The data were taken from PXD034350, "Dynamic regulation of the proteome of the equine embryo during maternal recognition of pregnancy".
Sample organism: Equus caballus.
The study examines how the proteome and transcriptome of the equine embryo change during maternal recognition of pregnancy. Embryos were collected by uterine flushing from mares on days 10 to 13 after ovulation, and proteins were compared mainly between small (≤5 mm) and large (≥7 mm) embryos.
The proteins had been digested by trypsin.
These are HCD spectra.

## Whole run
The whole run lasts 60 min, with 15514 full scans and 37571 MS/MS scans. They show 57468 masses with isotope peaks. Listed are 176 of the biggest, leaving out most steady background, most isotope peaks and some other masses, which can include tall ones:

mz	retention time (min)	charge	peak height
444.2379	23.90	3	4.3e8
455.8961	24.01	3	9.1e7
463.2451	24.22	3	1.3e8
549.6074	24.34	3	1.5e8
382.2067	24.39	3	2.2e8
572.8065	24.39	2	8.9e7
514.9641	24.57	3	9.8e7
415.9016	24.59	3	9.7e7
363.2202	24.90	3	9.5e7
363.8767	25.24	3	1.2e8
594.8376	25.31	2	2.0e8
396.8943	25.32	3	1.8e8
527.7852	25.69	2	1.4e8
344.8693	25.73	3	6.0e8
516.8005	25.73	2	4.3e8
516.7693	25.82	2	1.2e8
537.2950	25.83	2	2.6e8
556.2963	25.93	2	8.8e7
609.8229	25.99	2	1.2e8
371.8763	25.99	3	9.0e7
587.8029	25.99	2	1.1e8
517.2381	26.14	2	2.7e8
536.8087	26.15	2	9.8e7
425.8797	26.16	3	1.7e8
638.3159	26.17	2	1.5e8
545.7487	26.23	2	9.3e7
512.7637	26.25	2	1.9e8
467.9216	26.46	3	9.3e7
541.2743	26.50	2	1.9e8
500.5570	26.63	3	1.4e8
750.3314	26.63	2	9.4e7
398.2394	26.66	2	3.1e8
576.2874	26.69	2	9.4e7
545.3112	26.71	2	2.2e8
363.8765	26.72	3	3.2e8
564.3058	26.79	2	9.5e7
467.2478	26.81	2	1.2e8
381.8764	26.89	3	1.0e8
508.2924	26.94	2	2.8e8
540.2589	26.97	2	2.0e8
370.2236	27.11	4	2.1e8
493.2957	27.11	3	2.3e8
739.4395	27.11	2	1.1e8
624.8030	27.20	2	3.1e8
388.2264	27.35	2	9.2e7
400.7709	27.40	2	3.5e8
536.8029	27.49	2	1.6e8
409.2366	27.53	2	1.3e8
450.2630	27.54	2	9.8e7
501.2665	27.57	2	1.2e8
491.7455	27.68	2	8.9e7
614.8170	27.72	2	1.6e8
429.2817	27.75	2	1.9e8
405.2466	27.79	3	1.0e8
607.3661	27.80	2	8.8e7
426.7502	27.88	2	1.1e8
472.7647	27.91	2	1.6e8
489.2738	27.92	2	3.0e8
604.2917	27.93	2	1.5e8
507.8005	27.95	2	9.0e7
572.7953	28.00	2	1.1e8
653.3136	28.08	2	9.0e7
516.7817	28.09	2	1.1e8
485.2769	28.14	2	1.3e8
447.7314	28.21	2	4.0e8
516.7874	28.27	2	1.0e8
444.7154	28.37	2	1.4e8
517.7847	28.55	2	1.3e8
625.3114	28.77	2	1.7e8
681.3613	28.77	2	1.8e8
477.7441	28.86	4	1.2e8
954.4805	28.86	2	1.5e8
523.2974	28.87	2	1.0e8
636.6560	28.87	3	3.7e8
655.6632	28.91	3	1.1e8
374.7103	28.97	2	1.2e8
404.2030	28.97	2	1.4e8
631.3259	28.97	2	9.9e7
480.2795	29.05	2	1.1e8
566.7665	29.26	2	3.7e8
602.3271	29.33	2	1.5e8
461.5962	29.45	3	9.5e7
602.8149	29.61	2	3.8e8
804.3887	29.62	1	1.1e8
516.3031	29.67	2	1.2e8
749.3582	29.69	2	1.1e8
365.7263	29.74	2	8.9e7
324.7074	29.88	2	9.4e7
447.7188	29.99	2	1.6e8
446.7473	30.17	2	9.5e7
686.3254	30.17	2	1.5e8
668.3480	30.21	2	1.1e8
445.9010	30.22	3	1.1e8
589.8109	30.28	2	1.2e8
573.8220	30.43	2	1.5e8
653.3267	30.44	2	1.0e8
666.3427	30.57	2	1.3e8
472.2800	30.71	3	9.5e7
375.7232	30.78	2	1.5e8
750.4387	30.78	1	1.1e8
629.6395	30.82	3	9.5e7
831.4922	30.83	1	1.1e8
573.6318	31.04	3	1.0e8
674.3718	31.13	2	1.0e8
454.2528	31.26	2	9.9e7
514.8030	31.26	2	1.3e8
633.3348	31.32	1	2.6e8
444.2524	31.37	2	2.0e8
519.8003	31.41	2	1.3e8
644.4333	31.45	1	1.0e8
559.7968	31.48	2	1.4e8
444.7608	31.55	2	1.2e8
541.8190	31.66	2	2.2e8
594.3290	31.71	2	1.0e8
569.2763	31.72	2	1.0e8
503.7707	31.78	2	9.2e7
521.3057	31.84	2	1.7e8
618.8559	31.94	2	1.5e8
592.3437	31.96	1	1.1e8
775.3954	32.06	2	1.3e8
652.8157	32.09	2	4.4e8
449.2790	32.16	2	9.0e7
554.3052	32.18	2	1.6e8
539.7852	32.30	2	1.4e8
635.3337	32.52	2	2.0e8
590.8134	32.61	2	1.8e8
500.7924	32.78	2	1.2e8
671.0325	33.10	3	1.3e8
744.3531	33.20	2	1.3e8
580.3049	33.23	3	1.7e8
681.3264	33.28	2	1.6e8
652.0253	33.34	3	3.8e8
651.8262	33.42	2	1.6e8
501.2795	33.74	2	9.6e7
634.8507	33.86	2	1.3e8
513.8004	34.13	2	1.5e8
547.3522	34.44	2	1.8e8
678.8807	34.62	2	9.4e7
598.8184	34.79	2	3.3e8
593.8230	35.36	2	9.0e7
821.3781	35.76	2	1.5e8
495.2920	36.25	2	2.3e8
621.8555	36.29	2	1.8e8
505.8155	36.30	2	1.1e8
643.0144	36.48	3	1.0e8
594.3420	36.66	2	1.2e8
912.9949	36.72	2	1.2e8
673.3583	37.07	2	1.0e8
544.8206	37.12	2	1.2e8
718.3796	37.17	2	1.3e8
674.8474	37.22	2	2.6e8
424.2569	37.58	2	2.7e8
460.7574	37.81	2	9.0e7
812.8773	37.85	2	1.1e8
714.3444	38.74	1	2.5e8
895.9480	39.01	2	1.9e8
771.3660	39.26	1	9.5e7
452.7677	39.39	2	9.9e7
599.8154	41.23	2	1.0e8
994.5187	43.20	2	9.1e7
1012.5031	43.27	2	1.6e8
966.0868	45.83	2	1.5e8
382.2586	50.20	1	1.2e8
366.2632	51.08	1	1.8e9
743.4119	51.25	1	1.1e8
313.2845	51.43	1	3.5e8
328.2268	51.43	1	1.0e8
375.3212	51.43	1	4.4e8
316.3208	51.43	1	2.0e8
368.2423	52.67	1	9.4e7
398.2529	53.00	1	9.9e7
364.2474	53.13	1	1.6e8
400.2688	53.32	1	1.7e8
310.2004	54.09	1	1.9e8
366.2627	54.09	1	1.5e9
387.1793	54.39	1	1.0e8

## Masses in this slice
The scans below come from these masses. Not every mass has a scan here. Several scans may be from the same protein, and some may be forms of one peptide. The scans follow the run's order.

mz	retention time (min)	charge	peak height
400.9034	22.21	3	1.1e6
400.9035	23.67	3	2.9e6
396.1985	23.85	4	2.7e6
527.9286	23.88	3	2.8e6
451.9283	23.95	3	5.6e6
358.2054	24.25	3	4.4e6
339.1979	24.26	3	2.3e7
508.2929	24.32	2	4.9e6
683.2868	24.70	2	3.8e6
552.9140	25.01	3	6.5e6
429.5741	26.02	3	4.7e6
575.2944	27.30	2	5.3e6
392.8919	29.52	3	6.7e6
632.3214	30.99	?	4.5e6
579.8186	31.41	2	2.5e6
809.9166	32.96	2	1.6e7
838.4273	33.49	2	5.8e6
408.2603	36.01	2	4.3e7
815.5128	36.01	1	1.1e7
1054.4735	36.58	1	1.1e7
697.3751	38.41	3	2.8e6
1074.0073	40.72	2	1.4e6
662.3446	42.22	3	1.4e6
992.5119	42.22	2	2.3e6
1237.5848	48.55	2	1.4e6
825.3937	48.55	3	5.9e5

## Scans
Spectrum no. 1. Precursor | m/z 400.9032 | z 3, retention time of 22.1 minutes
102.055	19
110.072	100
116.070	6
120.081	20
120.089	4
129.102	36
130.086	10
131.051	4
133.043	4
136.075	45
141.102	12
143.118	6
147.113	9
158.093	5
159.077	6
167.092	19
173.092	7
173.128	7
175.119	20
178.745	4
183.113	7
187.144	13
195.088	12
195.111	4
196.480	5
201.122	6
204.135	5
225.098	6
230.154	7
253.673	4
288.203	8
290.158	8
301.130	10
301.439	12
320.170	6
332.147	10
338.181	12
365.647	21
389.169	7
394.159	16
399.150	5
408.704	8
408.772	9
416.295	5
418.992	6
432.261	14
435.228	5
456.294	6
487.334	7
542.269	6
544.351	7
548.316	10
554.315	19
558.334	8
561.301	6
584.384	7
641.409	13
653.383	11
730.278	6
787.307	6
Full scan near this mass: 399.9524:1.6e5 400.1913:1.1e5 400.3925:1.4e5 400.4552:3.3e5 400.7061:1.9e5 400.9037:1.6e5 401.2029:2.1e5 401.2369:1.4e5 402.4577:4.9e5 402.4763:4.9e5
Potential peptides:
1. HSLPLVGH(+57.02)RK (70%)
2. anything else (30%)
From: Protein disulfide-isomerase (PDIA4, F6WGL8), if the peptide is right
Fragment annotation: {"147.113": "y1", "554.315": "y4", "653.383": "y5", "432.261": "y7²⁺", "225.098": "b2", "338.181": "b3", "435.228": "b4", "548.316": "b5", "129.102": "y1-H2O", "130.086": "y1-NH3", "320.170": "b3-H2O", "110.072": "imm(H)"}

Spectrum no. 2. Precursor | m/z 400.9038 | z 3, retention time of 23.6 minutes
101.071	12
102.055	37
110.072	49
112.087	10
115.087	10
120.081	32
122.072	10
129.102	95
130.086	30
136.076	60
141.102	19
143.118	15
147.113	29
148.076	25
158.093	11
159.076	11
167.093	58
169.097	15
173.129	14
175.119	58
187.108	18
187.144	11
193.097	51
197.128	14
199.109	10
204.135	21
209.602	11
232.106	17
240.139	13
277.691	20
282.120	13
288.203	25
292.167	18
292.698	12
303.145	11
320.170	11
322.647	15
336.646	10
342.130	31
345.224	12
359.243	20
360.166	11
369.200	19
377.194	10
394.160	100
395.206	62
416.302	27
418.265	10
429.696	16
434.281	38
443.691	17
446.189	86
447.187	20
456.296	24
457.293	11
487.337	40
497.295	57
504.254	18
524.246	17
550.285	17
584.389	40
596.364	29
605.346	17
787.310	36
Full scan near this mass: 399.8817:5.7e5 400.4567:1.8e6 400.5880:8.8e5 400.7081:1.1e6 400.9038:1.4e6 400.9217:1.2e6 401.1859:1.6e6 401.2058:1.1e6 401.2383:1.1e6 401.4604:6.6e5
Potential peptides:
1. H(+57.02)SLPLVGHRK (60%)
2. (+57.02)-HSLPLVGHRK (10%)
3. anything else (30%)
From: Protein disulfide-isomerase (PDIA4, F6WGL8), if the peptide is right
Fragment annotation for the first candidate: {"147.113": "y1", "497.295": "y4", "596.364": "y5", "282.120": "b2", "395.206": "b3", "605.346": "b5", "129.102": "y1-H2O", "130.086": "y1-NH3", "377.194": "b3-H2O", "167.093": "a1", "110.072": "imm(H)", "112.087": "imm(R-NH3)"}

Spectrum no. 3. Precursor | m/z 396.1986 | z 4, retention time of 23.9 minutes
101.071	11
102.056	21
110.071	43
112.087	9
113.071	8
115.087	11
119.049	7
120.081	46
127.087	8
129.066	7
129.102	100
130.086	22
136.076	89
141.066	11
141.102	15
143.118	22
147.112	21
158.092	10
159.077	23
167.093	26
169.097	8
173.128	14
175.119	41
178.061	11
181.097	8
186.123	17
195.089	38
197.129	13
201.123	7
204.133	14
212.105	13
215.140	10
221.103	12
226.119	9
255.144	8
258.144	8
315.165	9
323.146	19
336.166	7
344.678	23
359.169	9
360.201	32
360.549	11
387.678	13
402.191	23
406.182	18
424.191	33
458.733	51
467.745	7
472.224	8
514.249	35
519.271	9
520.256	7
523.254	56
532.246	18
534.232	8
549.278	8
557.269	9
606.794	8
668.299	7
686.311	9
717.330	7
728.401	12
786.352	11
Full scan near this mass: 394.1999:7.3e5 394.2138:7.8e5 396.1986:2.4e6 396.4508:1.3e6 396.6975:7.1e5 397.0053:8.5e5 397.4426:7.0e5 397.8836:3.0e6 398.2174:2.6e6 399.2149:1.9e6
Potential peptides:
1. GHQTLELDRGDGQR (99%)
From: Desmocollin 2 (DSC2, F6UVP2)
Fragment annotation: {"175.119": "y1", "360.201": "y3", "532.246": "y5", "344.678": "y6²⁺", "402.191": "y7²⁺", "458.733": "y8²⁺", "523.254": "y9²⁺", "195.089": "b2", "323.146": "b3", "424.191": "b4", "158.092": "y1-NH3", "336.166": "y6-NH3²⁺", "786.352": "y7-NH3", "514.249": "y9-H2O²⁺", "406.182": "b4-H2O", "519.271": "b5-H2O", "520.256": "b5-NH3", "167.093": "a2", "197.129": "int(TL-H2O)", "215.140": "int(TL)", "101.071": "imm(Q)", "102.056": "imm(E)", "110.071": "imm(H)", "112.087": "imm(R-NH3)"}

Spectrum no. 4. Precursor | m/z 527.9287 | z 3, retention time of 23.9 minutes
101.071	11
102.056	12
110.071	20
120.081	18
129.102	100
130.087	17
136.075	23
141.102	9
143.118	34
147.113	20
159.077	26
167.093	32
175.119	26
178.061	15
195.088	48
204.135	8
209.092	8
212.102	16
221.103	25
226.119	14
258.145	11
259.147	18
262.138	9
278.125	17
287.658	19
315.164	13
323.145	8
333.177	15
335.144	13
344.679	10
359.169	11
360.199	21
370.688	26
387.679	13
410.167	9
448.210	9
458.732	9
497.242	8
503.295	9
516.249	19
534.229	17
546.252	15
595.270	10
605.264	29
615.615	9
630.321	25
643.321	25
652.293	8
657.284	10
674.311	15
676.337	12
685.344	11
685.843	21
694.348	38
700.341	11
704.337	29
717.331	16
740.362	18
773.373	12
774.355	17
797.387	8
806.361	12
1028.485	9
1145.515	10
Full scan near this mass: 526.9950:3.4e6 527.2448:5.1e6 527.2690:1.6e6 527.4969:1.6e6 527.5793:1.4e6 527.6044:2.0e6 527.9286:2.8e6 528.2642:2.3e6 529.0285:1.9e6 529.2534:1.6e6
The same neutral mass as scan 3, at another charge and at about the same time. Shared peaks include scan 3's b2, b3, y1, y3, y6²⁺ and y8²⁺.
Potential peptides:
1. GHQTLELDRGDGQR (90%)
From: Desmocollin 2 (DSC2, F6UVP2)
Fragment annotation: {"175.119": "y1", "360.199": "y3", "344.679": "y6²⁺", "458.732": "y8²⁺", "630.321": "y11²⁺", "694.348": "y12²⁺", "195.088": "b2", "323.145": "b3", "704.337": "b13²⁺", "1028.485": "y9-NH3", "685.344": "y12-H2O²⁺", "685.843": "y12-NH3²⁺", "167.093": "a2", "101.071": "imm(Q)", "102.056": "imm(E)", "110.071": "imm(H)"}

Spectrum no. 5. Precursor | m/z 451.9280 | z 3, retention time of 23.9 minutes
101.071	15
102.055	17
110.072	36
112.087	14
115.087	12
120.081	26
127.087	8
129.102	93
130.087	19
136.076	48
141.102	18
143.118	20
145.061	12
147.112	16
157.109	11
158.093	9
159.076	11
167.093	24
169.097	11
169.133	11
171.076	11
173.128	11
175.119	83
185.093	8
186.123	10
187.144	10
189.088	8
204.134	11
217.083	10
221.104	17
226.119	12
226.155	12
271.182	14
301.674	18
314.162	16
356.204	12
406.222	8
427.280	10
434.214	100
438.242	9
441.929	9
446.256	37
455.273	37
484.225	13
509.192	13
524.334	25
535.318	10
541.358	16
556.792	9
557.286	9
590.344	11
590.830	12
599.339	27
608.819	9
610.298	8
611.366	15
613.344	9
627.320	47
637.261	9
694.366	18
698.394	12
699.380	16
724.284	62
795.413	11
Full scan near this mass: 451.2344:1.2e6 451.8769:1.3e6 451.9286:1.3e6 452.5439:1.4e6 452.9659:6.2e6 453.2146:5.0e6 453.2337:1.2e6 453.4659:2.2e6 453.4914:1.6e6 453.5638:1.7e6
Potential peptides: none found

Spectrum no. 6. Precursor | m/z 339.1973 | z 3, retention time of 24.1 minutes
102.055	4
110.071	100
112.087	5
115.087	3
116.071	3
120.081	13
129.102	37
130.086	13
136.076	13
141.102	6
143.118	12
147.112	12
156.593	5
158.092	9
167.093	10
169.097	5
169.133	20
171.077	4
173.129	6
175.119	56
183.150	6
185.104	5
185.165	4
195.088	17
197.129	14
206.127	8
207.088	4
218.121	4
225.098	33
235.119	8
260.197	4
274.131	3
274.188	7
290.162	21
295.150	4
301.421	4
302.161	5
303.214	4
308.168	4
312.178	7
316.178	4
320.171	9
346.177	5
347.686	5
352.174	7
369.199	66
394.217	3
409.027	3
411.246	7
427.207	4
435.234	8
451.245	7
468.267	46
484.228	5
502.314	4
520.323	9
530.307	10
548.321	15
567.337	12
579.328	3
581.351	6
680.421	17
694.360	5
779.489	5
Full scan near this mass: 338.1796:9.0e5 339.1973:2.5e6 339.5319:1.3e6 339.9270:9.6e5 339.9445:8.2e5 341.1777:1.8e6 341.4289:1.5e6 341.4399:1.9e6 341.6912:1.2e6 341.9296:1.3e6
Potential peptides:
1. HSLPLVGHR (99%)
From: Protein disulfide-isomerase (PDIA4, F6WGL8)
Fragment annotation: {"175.119": "y1", "312.178": "y2", "156.593": "y2²⁺", "369.199": "y3", "185.104": "y3²⁺", "468.267": "y4", "581.351": "y5", "225.098": "b2", "435.234": "b4", "218.121": "b4²⁺", "548.321": "b5", "158.092": "y1-NH3", "295.150": "y2-NH3", "352.174": "y3-NH3", "451.245": "y4-NH3", "207.088": "b2-H2O", "320.171": "b3-H2O", "530.307": "b5-H2O", "520.323": "a5", "167.093": "int(GH-CO)", "195.088": "int(GH)", "110.071": "imm(H)", "112.087": "imm(R-NH3)"}
Probable second peptide in the scan: HPVIGVHVR (3+, m/z 338.54): b2 235.119, y2 274.188, y3 411.246, y5 567.337, y6 680.421, y7 779.489

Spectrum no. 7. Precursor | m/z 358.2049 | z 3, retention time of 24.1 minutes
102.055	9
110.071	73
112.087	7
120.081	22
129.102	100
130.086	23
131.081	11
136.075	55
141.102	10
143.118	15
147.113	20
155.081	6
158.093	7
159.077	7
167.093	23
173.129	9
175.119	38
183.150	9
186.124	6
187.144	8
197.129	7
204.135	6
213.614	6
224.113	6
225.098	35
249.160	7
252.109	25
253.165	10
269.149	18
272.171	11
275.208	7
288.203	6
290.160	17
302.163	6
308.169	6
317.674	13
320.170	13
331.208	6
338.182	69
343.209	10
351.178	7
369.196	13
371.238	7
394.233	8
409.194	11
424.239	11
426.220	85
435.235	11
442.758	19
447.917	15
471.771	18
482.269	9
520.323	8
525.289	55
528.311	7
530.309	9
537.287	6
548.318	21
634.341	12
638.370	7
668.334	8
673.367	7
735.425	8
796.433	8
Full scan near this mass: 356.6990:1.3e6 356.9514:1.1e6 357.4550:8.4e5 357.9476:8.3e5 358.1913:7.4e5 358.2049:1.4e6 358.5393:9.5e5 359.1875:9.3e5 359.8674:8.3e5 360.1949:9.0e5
Against scan 6, this peptide measures about 57.02 Da heavier. The peaks in common include that scan's b2, b4, b5 and y1. Moved by the same mass, divided by the ion's charge: scan 6's y2 to 369.196, y3 to 426.220, y3²⁺ to 213.614, y4 to 525.289, y5 to 638.370.
Potential peptides:
1. HSLPLVGH(+57.02)R (90%)
From: Protein disulfide-isomerase (PDIA4, F6WGL8)
Fragment annotation: {"175.119": "y1", "369.196": "y2", "426.220": "y3", "213.614": "y3²⁺", "525.289": "y4", "638.370": "y5", "735.425": "y6", "225.098": "b2", "338.182": "b3", "435.235": "b4", "548.318": "b5", "158.093": "y1-NH3", "409.194": "y3-NH3", "320.170": "b3-H2O", "530.309": "b5-H2O", "520.323": "a5", "224.113": "int(GH(+57.02)-CO)", "252.109": "int(GH(+57.02))", "351.178": "int(VGH(+57.02))", "110.071": "imm(H)", "112.087": "imm(R-NH3)"}

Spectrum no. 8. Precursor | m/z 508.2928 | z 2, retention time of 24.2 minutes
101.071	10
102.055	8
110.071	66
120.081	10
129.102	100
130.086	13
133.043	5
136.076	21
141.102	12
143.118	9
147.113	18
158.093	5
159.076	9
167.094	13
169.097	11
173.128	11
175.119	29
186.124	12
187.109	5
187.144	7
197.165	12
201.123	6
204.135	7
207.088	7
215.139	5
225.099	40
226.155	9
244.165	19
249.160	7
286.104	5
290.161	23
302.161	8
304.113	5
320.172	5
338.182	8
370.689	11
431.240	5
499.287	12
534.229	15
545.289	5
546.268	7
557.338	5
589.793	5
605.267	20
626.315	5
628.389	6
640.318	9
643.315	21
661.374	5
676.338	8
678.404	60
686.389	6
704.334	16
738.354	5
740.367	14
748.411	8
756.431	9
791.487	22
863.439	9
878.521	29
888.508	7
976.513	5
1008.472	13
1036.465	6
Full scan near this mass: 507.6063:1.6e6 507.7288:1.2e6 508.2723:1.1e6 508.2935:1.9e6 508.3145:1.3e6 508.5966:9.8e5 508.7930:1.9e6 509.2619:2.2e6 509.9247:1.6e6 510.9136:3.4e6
Relative to scan 7, this peptide measures about 57.02 Da lighter. The peaks in common include that scan's b2, b3 and y1. Shifted by that mass: scan 7's y6 to 678.404.
Potential peptides:
1. HSLPLVGHR (98%)
From: Protein disulfide-isomerase (PDIA4, F6WGL8)
Fragment annotation: {"175.119": "y1", "678.404": "y6", "791.487": "y7", "878.521": "y8", "225.099": "b2", "338.182": "b3", "158.093": "y1-NH3", "661.374": "y6-NH3", "207.088": "b2-H2O", "320.172": "b3-H2O", "499.287": "prec-H2O²⁺", "110.071": "imm(H)"}

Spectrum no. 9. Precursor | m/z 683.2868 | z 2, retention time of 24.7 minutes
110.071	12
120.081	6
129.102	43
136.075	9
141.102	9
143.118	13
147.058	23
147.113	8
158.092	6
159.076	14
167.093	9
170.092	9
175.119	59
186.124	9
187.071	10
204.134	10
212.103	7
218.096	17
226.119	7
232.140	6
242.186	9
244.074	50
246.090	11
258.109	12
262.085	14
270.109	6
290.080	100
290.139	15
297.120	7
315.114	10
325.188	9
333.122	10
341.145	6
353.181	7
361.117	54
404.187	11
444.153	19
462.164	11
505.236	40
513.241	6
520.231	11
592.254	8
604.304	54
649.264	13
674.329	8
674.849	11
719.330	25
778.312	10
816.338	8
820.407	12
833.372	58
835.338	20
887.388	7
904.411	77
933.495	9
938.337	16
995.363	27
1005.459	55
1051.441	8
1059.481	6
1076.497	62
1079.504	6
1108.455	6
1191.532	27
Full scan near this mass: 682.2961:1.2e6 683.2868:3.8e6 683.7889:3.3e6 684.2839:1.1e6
Potential peptides:
1. (+43.01)-MDATANDVTNDR (90%)
From: Protein disulfide-isomerase (PDIA4, F6WGL8)
Fragment annotation: {"175.119": "y1", "404.187": "y3", "505.236": "y4", "604.304": "y5", "719.330": "y6", "833.372": "y7", "904.411": "y8", "1005.459": "y9", "1076.497": "y10", "1191.532": "y11", "290.080": "b2", "361.117": "b3", "462.164": "b4", "158.092": "y1-NH3", "887.388": "y8-NH3", "444.153": "b4-H2O", "147.058": "a1", "262.085": "a2", "333.122": "a3", "159.076": "int(DA-CO)", "187.071": "int(DA)"}

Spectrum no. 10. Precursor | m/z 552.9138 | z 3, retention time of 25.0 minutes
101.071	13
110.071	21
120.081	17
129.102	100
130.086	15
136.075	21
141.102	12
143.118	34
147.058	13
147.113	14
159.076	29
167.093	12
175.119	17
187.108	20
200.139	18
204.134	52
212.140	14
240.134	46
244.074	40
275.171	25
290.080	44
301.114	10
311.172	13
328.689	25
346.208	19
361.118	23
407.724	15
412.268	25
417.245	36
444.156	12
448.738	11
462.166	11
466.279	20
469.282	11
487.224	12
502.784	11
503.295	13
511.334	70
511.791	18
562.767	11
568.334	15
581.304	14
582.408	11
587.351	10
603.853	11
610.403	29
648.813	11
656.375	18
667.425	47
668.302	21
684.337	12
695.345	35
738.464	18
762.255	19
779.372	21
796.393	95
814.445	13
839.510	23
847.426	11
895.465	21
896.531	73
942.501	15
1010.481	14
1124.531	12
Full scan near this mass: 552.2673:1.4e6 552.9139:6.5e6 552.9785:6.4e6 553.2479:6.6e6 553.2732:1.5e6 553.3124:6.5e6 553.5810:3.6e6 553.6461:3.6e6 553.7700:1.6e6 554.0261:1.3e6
Relative to scan 9, the neutral mass is about 291.16 Da heavier. The peaks in common include that scan's b2, b3 and b4. Moved by the same mass: that scan's y1 to 466.279 (y3 here), y3 to 695.345 (y5 here), y4 to 796.393 (y6 here), y5 to 895.465 (y7 here), y6 to 1010.481 (y8 here).
Potential peptides:
1. (+43.01)-MDATANDVTNDRYK (85%)
2. anything else (15%)
From: Protein disulfide-isomerase (PDIA4, F6WGL8)
Fragment annotation: {"147.113": "y1", "466.279": "y3", "581.304": "y4", "695.345": "y5", "796.393": "y6", "895.465": "y7", "1010.481": "y8", "1124.531": "y9", "562.767": "y9²⁺", "648.813": "y11²⁺", "684.337": "y12²⁺", "290.080": "b2", "361.118": "b3", "462.166": "b4", "129.102": "y1-H2O", "130.086": "y1-NH3", "779.372": "y6-NH3", "444.156": "b4-H2O", "147.058": "a1", "301.114": "int(AND)", "487.224": "int(TNDR)", "136.075": "imm(Y)"}

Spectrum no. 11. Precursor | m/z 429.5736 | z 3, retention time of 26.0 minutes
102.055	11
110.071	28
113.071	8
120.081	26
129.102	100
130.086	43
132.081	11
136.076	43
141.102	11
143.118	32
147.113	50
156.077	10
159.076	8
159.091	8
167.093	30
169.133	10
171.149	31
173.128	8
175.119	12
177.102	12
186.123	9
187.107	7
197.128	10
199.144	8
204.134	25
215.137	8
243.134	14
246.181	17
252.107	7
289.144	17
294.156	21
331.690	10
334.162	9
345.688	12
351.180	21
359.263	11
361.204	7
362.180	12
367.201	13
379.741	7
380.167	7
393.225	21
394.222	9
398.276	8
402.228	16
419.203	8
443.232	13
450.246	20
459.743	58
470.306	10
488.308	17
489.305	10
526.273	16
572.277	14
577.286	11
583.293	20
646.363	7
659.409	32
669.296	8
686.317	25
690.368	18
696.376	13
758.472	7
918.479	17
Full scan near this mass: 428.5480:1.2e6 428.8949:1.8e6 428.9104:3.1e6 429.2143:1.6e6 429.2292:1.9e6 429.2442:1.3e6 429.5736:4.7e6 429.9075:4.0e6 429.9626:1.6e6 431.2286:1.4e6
Potential peptides:
1. TGRQENIELVK (99%)
From: Desmocollin 2 (DSC2, F6UVP2)
Fragment annotation: {"147.113": "y1", "246.181": "y2", "359.263": "y3", "488.308": "y4", "159.076": "b2", "443.232": "b4", "572.277": "b5", "686.317": "b6", "129.102": "y1-H2O", "130.086": "y1-NH3", "669.296": "b6-NH3", "102.055": "imm(E)"}

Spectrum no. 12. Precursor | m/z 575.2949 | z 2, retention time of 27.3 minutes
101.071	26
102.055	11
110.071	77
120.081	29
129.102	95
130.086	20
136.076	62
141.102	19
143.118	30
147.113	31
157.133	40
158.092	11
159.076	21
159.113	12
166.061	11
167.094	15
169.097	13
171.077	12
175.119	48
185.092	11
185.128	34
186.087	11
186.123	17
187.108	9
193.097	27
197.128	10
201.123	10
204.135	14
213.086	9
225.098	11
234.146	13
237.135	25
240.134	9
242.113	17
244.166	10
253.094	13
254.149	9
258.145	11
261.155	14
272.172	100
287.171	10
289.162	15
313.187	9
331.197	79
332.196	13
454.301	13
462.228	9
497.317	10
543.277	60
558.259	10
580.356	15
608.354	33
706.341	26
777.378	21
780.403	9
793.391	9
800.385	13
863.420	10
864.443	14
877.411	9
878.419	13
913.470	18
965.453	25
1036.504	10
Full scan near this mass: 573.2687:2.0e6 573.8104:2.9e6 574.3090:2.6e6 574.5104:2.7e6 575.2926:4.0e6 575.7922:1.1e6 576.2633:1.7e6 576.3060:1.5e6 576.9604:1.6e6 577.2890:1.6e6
Potential peptides:
1. LASTAYPDPSK (99%)
From: Tyrosine--tRNA ligase (YARS1, F6S9J8)
Fragment annotation: {"147.113": "y1", "234.146": "y2", "331.197": "y3", "543.277": "y5", "706.341": "y6", "777.378": "y7", "878.419": "y8", "965.453": "y9", "1036.504": "y10", "185.128": "b2", "129.102": "y1-H2O", "130.086": "y1-NH3", "313.187": "y3-H2O", "254.149": "b3-H2O", "157.133": "a2", "244.166": "a3", "136.076": "imm(Y)"}

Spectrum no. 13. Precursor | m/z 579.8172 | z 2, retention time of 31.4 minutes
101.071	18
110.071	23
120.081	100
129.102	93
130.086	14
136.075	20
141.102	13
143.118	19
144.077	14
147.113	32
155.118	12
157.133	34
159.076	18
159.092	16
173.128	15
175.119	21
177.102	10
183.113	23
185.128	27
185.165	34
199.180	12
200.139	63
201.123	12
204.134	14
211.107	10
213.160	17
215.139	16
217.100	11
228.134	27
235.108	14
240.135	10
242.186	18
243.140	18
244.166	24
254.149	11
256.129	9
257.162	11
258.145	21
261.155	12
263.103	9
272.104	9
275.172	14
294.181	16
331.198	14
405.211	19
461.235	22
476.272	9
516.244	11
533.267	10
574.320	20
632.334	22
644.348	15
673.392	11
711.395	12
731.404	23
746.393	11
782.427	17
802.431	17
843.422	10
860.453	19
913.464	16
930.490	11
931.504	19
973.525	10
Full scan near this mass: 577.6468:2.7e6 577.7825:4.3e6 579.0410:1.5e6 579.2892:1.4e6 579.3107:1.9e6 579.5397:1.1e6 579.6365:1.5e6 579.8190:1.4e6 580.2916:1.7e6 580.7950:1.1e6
Potential peptides:
1. NLQEVLGEQK selected as M+1 (90%)
From: Tyrosine--tRNA ligase (YARS1, F6S9J8)
Fragment annotation: {"147.113": "y1", "275.172": "y2", "461.235": "y4", "574.320": "y5", "673.392": "y6", "802.431": "y7", "930.490": "y8", "228.134": "b2", "129.102": "y1-H2O", "130.086": "y1-NH3", "257.162": "y2-H2O", "258.145": "y2-NH3", "913.464": "y8-NH3", "211.107": "b2-NH3", "200.139": "a2", "101.071": "imm(Q)"}

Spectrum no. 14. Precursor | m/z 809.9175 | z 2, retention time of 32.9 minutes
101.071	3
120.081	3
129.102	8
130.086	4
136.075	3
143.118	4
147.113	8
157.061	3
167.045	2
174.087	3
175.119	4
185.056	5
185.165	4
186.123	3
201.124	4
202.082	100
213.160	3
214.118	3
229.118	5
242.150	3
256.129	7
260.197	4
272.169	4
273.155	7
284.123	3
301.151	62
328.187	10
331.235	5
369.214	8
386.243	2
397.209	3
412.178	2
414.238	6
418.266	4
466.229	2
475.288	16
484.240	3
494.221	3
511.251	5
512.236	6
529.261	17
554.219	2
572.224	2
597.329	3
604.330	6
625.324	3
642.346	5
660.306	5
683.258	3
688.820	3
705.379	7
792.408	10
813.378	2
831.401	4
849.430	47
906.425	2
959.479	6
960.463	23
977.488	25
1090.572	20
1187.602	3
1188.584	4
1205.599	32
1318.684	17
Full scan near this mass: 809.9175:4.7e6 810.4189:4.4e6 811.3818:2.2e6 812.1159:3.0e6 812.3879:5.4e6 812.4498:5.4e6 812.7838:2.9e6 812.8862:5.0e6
Potential peptides:
1. SNVLDIQGSTEGSAIK (99%)
From: Protein disulfide-isomerase (PDIA4, F6WGL8)
Fragment annotation: {"147.113": "y1", "260.197": "y2", "331.235": "y3", "418.266": "y4", "475.288": "y5", "604.330": "y6", "705.379": "y7", "792.408": "y8", "849.430": "y9", "977.488": "y10", "1090.572": "y11", "1205.599": "y12", "1318.684": "y13", "202.082": "b2", "301.151": "b3", "414.238": "b4", "529.261": "b5", "642.346": "b6", "129.102": "y1-H2O", "130.086": "y1-NH3", "959.479": "y10-H2O", "960.463": "y10-NH3", "1188.584": "y12-NH3", "185.056": "b2-NH3", "284.123": "b3-NH3", "397.209": "b4-NH3", "511.251": "b5-H2O", "512.236": "b5-NH3", "625.324": "b6-NH3", "174.087": "a2", "273.155": "a3", "386.243": "a4", "185.165": "int(VL-CO)", "186.123": "int(NV-CO)", "201.124": "int(LD-CO)", "213.160": "int(VL)", "214.118": "int(NV)", "229.118": "int(LD)", "242.150": "int(IQ)", "328.187": "int(VLD)", "101.071": "imm(Q)"}

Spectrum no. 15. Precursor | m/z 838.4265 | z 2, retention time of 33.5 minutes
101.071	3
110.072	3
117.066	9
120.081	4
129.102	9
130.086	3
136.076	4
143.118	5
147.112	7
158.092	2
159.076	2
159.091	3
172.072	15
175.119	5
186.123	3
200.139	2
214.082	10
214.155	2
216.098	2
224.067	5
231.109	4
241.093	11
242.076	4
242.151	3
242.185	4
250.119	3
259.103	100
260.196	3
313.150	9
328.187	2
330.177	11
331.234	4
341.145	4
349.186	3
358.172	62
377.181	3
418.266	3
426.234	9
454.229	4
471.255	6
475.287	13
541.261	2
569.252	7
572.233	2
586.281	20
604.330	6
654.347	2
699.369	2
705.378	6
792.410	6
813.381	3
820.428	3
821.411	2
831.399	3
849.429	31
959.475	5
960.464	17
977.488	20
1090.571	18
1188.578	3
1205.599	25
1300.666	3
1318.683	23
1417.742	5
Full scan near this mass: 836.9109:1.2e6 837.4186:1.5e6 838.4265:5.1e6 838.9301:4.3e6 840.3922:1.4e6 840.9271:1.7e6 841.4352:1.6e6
Relative to scan 14, this peptide measures about 57.02 Da heavier. Recurring here: scan 14's y6, y7, y8, y9, y10, y11, y12 and y13. Shifted by that mass: that scan's b2 to 259.103, b3 to 358.172, b4 to 471.255, b5 to 586.281, b6 to 699.369.
Potential peptides:
1. (+57.02)-SNVLDIQGSTEGSAIK (55%)
2. anything else (45%)
From: Protein disulfide-isomerase (PDIA4, F6WGL8), if the peptide is right
Fragment annotation: {"147.112": "y1", "260.196": "y2", "331.234": "y3", "418.266": "y4", "475.287": "y5", "604.330": "y6", "705.378": "y7", "792.410": "y8", "849.429": "y9", "977.488": "y10", "1090.571": "y11", "1205.599": "y12", "1318.683": "y13", "1417.742": "y14", "259.103": "b2", "358.172": "b3", "471.255": "b4", "586.281": "b5", "699.369": "b6", "129.102": "y1-H2O", "130.086": "y1-NH3", "242.185": "y2-H2O", "959.475": "y10-H2O", "960.464": "y10-NH3", "1188.578": "y12-NH3", "1300.666": "y13-H2O", "241.093": "b2-H2O", "242.076": "b2-NH3", "341.145": "b3-NH3", "454.229": "b4-NH3", "569.252": "b5-NH3", "117.066": "a1", "231.109": "a2", "330.177": "a3", "159.076": "int(SA)", "214.155": "int(IQ-CO)", "216.098": "int(GSA)", "242.151": "int(IQ)", "328.187": "int(VLD)", "101.071": "imm(Q)"}

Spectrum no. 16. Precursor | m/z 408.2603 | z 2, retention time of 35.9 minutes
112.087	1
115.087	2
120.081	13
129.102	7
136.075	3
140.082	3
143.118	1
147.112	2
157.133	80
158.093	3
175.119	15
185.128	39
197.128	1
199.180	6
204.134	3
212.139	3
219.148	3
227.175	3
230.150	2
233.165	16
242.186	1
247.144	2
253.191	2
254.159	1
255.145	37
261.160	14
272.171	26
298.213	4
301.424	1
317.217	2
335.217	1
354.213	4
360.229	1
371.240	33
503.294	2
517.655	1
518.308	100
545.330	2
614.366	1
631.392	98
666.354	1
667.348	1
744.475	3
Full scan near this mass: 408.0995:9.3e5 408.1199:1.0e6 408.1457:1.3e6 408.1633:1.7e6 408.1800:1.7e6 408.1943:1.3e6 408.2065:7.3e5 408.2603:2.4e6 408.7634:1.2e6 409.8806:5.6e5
Potential peptides:
1. ALLFVPR (95%)
From: Heat shock protein HSP 90-alpha (HSP90AA1, Q9GKX7)
Fragment annotation: {"175.119": "y1", "272.171": "y2", "371.240": "y3", "518.308": "y4", "631.392": "y5", "744.475": "y6", "185.128": "b2", "298.213": "b3", "158.093": "y1-NH3", "254.159": "y2-H2O", "255.145": "y2-NH3", "354.213": "y3-NH3", "614.366": "y5-NH3", "157.133": "a2", "197.128": "int(VP)", "199.180": "int(LL-CO)", "219.148": "int(FV-CO)", "227.175": "int(LL)", "233.165": "int(LF-CO)", "247.144": "int(FV)", "261.160": "int(LF)", "360.229": "int(LFV)", "112.087": "imm(R-NH3)", "120.081": "imm(F)"}

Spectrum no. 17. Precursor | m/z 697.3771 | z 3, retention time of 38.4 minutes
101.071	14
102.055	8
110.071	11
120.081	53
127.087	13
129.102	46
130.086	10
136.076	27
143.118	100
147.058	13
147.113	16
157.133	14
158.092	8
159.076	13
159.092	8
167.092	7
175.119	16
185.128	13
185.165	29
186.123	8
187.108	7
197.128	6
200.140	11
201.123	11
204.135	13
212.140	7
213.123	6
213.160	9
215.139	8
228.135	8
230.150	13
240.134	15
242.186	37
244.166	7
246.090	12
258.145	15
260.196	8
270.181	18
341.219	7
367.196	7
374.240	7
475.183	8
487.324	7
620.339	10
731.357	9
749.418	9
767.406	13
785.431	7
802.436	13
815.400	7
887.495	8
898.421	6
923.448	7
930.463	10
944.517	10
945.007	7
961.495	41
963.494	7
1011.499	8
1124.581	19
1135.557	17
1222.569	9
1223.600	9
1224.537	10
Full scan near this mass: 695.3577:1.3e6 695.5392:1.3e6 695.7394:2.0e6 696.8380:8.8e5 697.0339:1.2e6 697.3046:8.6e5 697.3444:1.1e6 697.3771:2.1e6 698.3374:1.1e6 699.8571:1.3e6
Potential peptides:
1. VIQYIDLHQDEFVQTLK selected as M+1 (30%)
2. TTM(+15.99)RYHLNLVRMAIINK (10%)
3. anything else (60%)
From: Carnosine dipeptidase 1 (CNDP1, A0A9L0SUP6), if the peptide is right
Fragment annotation for the first candidate: {"147.113": "y1", "260.196": "y2", "213.160": "b2", "341.219": "b3", "129.102": "y1-H2O", "130.086": "y1-NH3", "242.186": "y2-H2O", "961.495": "y8-H2O", "930.463": "y15-NH3²⁺", "963.494": "b16-NH3²⁺", "185.165": "a2", "101.071": "imm(Q)", "102.055": "imm(E)", "110.071": "imm(H)", "120.081": "imm(F)", "136.076": "imm(Y)"}

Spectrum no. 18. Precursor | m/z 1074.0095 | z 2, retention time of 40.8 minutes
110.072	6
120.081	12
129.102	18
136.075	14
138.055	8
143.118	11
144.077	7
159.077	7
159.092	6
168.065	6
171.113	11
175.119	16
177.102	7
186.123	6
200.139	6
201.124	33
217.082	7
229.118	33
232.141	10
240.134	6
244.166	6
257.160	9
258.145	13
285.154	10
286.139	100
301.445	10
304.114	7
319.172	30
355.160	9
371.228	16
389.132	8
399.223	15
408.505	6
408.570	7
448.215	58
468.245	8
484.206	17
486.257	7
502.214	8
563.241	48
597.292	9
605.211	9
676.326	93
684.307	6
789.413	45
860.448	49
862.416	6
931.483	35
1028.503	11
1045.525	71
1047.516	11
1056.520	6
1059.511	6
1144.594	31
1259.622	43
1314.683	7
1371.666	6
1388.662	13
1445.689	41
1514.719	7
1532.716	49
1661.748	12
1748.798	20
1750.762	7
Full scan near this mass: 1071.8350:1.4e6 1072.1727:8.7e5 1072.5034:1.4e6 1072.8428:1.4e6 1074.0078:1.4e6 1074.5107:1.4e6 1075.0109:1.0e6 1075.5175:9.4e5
Potential peptides:
1. DLGLSESGEDVNAAILDESGR (99%)
From: Protein disulfide-isomerase (PDIA4, F6WGL8)
Fragment annotation: {"175.119": "y1", "232.141": "y2", "319.172": "y3", "448.215": "y4", "563.241": "y5", "676.326": "y6", "789.413": "y7", "860.448": "y8", "931.483": "y9", "1045.525": "y10", "1144.594": "y11", "1259.622": "y12", "1388.662": "y13", "1445.689": "y14", "1532.716": "y15", "1661.748": "y16", "1748.798": "y17", "229.118": "b2", "286.139": "b3", "399.223": "b4", "486.257": "b5", "1028.503": "y10-NH3", "1514.719": "y15-H2O", "468.245": "b5-H2O", "597.292": "b6-H2O", "201.124": "a2", "258.145": "a3", "371.228": "a4", "143.118": "int(LG-CO)", "171.113": "int(LG)", "217.082": "int(SE)", "285.154": "int(VNA)", "304.114": "int(SES)", "389.132": "int(SGED)"}

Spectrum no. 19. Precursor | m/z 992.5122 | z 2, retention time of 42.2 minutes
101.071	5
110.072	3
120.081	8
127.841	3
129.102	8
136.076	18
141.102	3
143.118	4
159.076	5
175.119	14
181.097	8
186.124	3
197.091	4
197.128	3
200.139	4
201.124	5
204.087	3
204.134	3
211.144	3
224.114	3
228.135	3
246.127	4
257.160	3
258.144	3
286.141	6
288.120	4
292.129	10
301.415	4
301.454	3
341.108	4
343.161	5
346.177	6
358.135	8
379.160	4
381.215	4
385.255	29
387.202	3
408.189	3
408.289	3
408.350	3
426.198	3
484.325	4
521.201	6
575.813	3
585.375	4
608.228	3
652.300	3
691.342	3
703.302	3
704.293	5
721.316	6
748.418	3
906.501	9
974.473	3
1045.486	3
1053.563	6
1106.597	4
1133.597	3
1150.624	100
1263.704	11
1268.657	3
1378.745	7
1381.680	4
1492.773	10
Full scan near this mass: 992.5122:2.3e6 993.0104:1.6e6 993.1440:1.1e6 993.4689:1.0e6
Potential peptides:
1. LSYQNDLPFGTYTVPIR (99%)
From: Desmocollin 2 (DSC2, F6UVP2)
Fragment annotation: {"175.119": "y1", "385.255": "y3", "484.325": "y4", "585.375": "y5", "906.501": "y8", "1053.563": "y9", "1150.624": "y10", "575.813": "y10²⁺", "1263.704": "y11", "1378.745": "y12", "1492.773": "y13", "201.124": "b2", "721.316": "b6", "1133.597": "y10-NH3", "346.177": "b3-H2O", "703.302": "b6-H2O", "704.293": "b6-NH3", "159.076": "int(GT)", "197.128": "int(VP)", "211.144": "int(LP)", "292.129": "int(YQ)", "343.161": "int(NDL)", "358.135": "int(QND)", "379.160": "int(SYQ)", "521.201": "int(YQND)", "101.071": "imm(Q)", "120.081": "imm(F)", "136.076": "imm(Y)"}

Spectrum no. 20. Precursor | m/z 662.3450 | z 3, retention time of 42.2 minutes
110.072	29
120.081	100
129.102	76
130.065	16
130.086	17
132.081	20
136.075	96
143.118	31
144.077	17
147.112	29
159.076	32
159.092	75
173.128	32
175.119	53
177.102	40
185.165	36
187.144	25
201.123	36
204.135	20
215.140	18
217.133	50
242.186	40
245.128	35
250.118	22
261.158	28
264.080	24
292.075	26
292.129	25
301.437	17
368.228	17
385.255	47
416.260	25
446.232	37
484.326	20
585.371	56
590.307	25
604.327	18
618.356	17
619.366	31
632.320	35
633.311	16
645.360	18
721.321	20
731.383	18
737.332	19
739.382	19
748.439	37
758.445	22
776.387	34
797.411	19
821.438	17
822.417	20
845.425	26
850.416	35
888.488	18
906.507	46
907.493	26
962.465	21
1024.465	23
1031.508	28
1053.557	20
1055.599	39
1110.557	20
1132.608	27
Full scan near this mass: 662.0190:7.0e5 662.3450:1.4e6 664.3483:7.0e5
Potential peptides:
1. LSYQNDLPFGTYTVPIR selected as M+1 (99%)
From: Desmocollin 2 (DSC2, F6UVP2)
Fragment annotation: {"175.119": "y1", "385.255": "y3", "484.326": "y4", "585.371": "y5", "748.439": "y6", "906.507": "y8", "1053.557": "y9", "201.123": "b2", "721.321": "b6", "368.228": "y3-NH3", "888.488": "y8-H2O", "1132.608": "y10-H2O", "173.128": "a2", "120.081": "imm(F)", "136.075": "imm(Y)"}

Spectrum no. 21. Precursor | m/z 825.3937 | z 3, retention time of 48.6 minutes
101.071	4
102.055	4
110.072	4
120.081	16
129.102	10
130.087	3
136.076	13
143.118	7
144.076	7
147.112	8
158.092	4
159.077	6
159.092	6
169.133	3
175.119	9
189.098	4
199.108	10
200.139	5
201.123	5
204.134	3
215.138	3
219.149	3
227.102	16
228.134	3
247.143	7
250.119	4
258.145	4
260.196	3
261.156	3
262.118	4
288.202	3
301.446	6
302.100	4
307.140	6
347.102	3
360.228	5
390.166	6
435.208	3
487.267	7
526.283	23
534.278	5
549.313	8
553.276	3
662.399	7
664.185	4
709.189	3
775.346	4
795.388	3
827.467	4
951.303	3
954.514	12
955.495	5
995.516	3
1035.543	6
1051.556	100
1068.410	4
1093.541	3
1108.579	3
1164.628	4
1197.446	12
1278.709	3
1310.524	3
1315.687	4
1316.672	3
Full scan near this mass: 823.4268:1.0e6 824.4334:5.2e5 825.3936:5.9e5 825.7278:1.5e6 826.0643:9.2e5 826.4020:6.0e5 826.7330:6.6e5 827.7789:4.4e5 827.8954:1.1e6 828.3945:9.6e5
Potential peptides: no peptide assigned

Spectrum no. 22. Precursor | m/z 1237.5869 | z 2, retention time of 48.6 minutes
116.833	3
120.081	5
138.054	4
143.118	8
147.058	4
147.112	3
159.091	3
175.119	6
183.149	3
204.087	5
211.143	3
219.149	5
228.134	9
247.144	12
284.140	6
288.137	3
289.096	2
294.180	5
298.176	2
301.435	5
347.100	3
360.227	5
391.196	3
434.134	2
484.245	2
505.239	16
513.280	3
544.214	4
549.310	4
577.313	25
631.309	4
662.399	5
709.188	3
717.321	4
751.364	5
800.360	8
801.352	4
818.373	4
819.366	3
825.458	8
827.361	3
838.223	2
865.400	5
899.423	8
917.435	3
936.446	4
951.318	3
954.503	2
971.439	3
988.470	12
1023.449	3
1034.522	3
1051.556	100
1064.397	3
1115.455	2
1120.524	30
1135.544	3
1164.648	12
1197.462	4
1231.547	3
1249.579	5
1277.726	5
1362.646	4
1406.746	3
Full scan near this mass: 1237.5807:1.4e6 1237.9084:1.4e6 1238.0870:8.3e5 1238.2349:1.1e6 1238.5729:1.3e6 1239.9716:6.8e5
Potential peptides: no confident match

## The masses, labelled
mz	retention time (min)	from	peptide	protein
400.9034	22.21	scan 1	HSLPLVGH(+57.02)RK (uncertain)	PDIA4, if the peptide is right
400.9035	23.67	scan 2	H(+57.02)SLPLVGHRK (uncertain)	PDIA4, if the peptide is right
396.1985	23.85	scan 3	GHQTLELDRGDGQR	DSC2
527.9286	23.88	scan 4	GHQTLELDRGDGQR	DSC2
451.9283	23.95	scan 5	unassigned	-
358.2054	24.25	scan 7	HSLPLVGH(+57.02)R	PDIA4
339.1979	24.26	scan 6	HSLPLVGHR	PDIA4
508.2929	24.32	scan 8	HSLPLVGHR	PDIA4
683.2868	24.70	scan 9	(+43.01)-MDATANDVTNDR	PDIA4
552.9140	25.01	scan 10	(+43.01)-MDATANDVTNDRYK	PDIA4
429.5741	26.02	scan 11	TGRQENIELVK	DSC2
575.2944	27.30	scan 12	LASTAYPDPSK	YARS1
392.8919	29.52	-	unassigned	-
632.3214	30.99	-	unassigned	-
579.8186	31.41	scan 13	NLQEVLGEQK selected as M+1	YARS1
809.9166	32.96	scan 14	SNVLDIQGSTEGSAIK	PDIA4
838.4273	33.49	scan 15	(+57.02)-SNVLDIQGSTEGSAIK (uncertain)	PDIA4, if the peptide is right
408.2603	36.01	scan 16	ALLFVPR	HSP90AA1
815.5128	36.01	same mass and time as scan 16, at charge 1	ALLFVPR	HSP90AA1
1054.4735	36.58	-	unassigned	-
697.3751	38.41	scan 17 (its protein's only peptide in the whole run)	VIQYIDLHQDEFVQTLK selected as M+1 (only a guess)	CNDP1, if the peptide is right (rests on one peptide)
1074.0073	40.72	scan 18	DLGLSESGEDVNAAILDESGR	PDIA4
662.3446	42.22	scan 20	LSYQNDLPFGTYTVPIR selected as M+1	DSC2
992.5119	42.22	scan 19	LSYQNDLPFGTYTVPIR	DSC2
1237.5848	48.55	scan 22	unassigned	-
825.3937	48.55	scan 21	unassigned	-

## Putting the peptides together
- Scans 3, 4, 11, 19 and 20: 3 peptides of Desmocollin 2 (DSC2, F6UVP2). These scans cover residues 633-649 and 776-800 of its 897 residues.
- Scans 6, 7, 8, 9, 10, 14 and 18: 5 peptides of Protein disulfide-isomerase (PDIA4, F6WGL8). These scans cover residues 974-989, 995-1003, 1067-1087 and 1186-1199 of its 1248 residues. Scans 1, 2 and 15 may belong here too.
- Scans 12 and 13: 2 peptides of Tyrosine--tRNA ligase (YARS1, F6S9J8). These scans cover residues 263-272 and 582-592 of its 774 residues.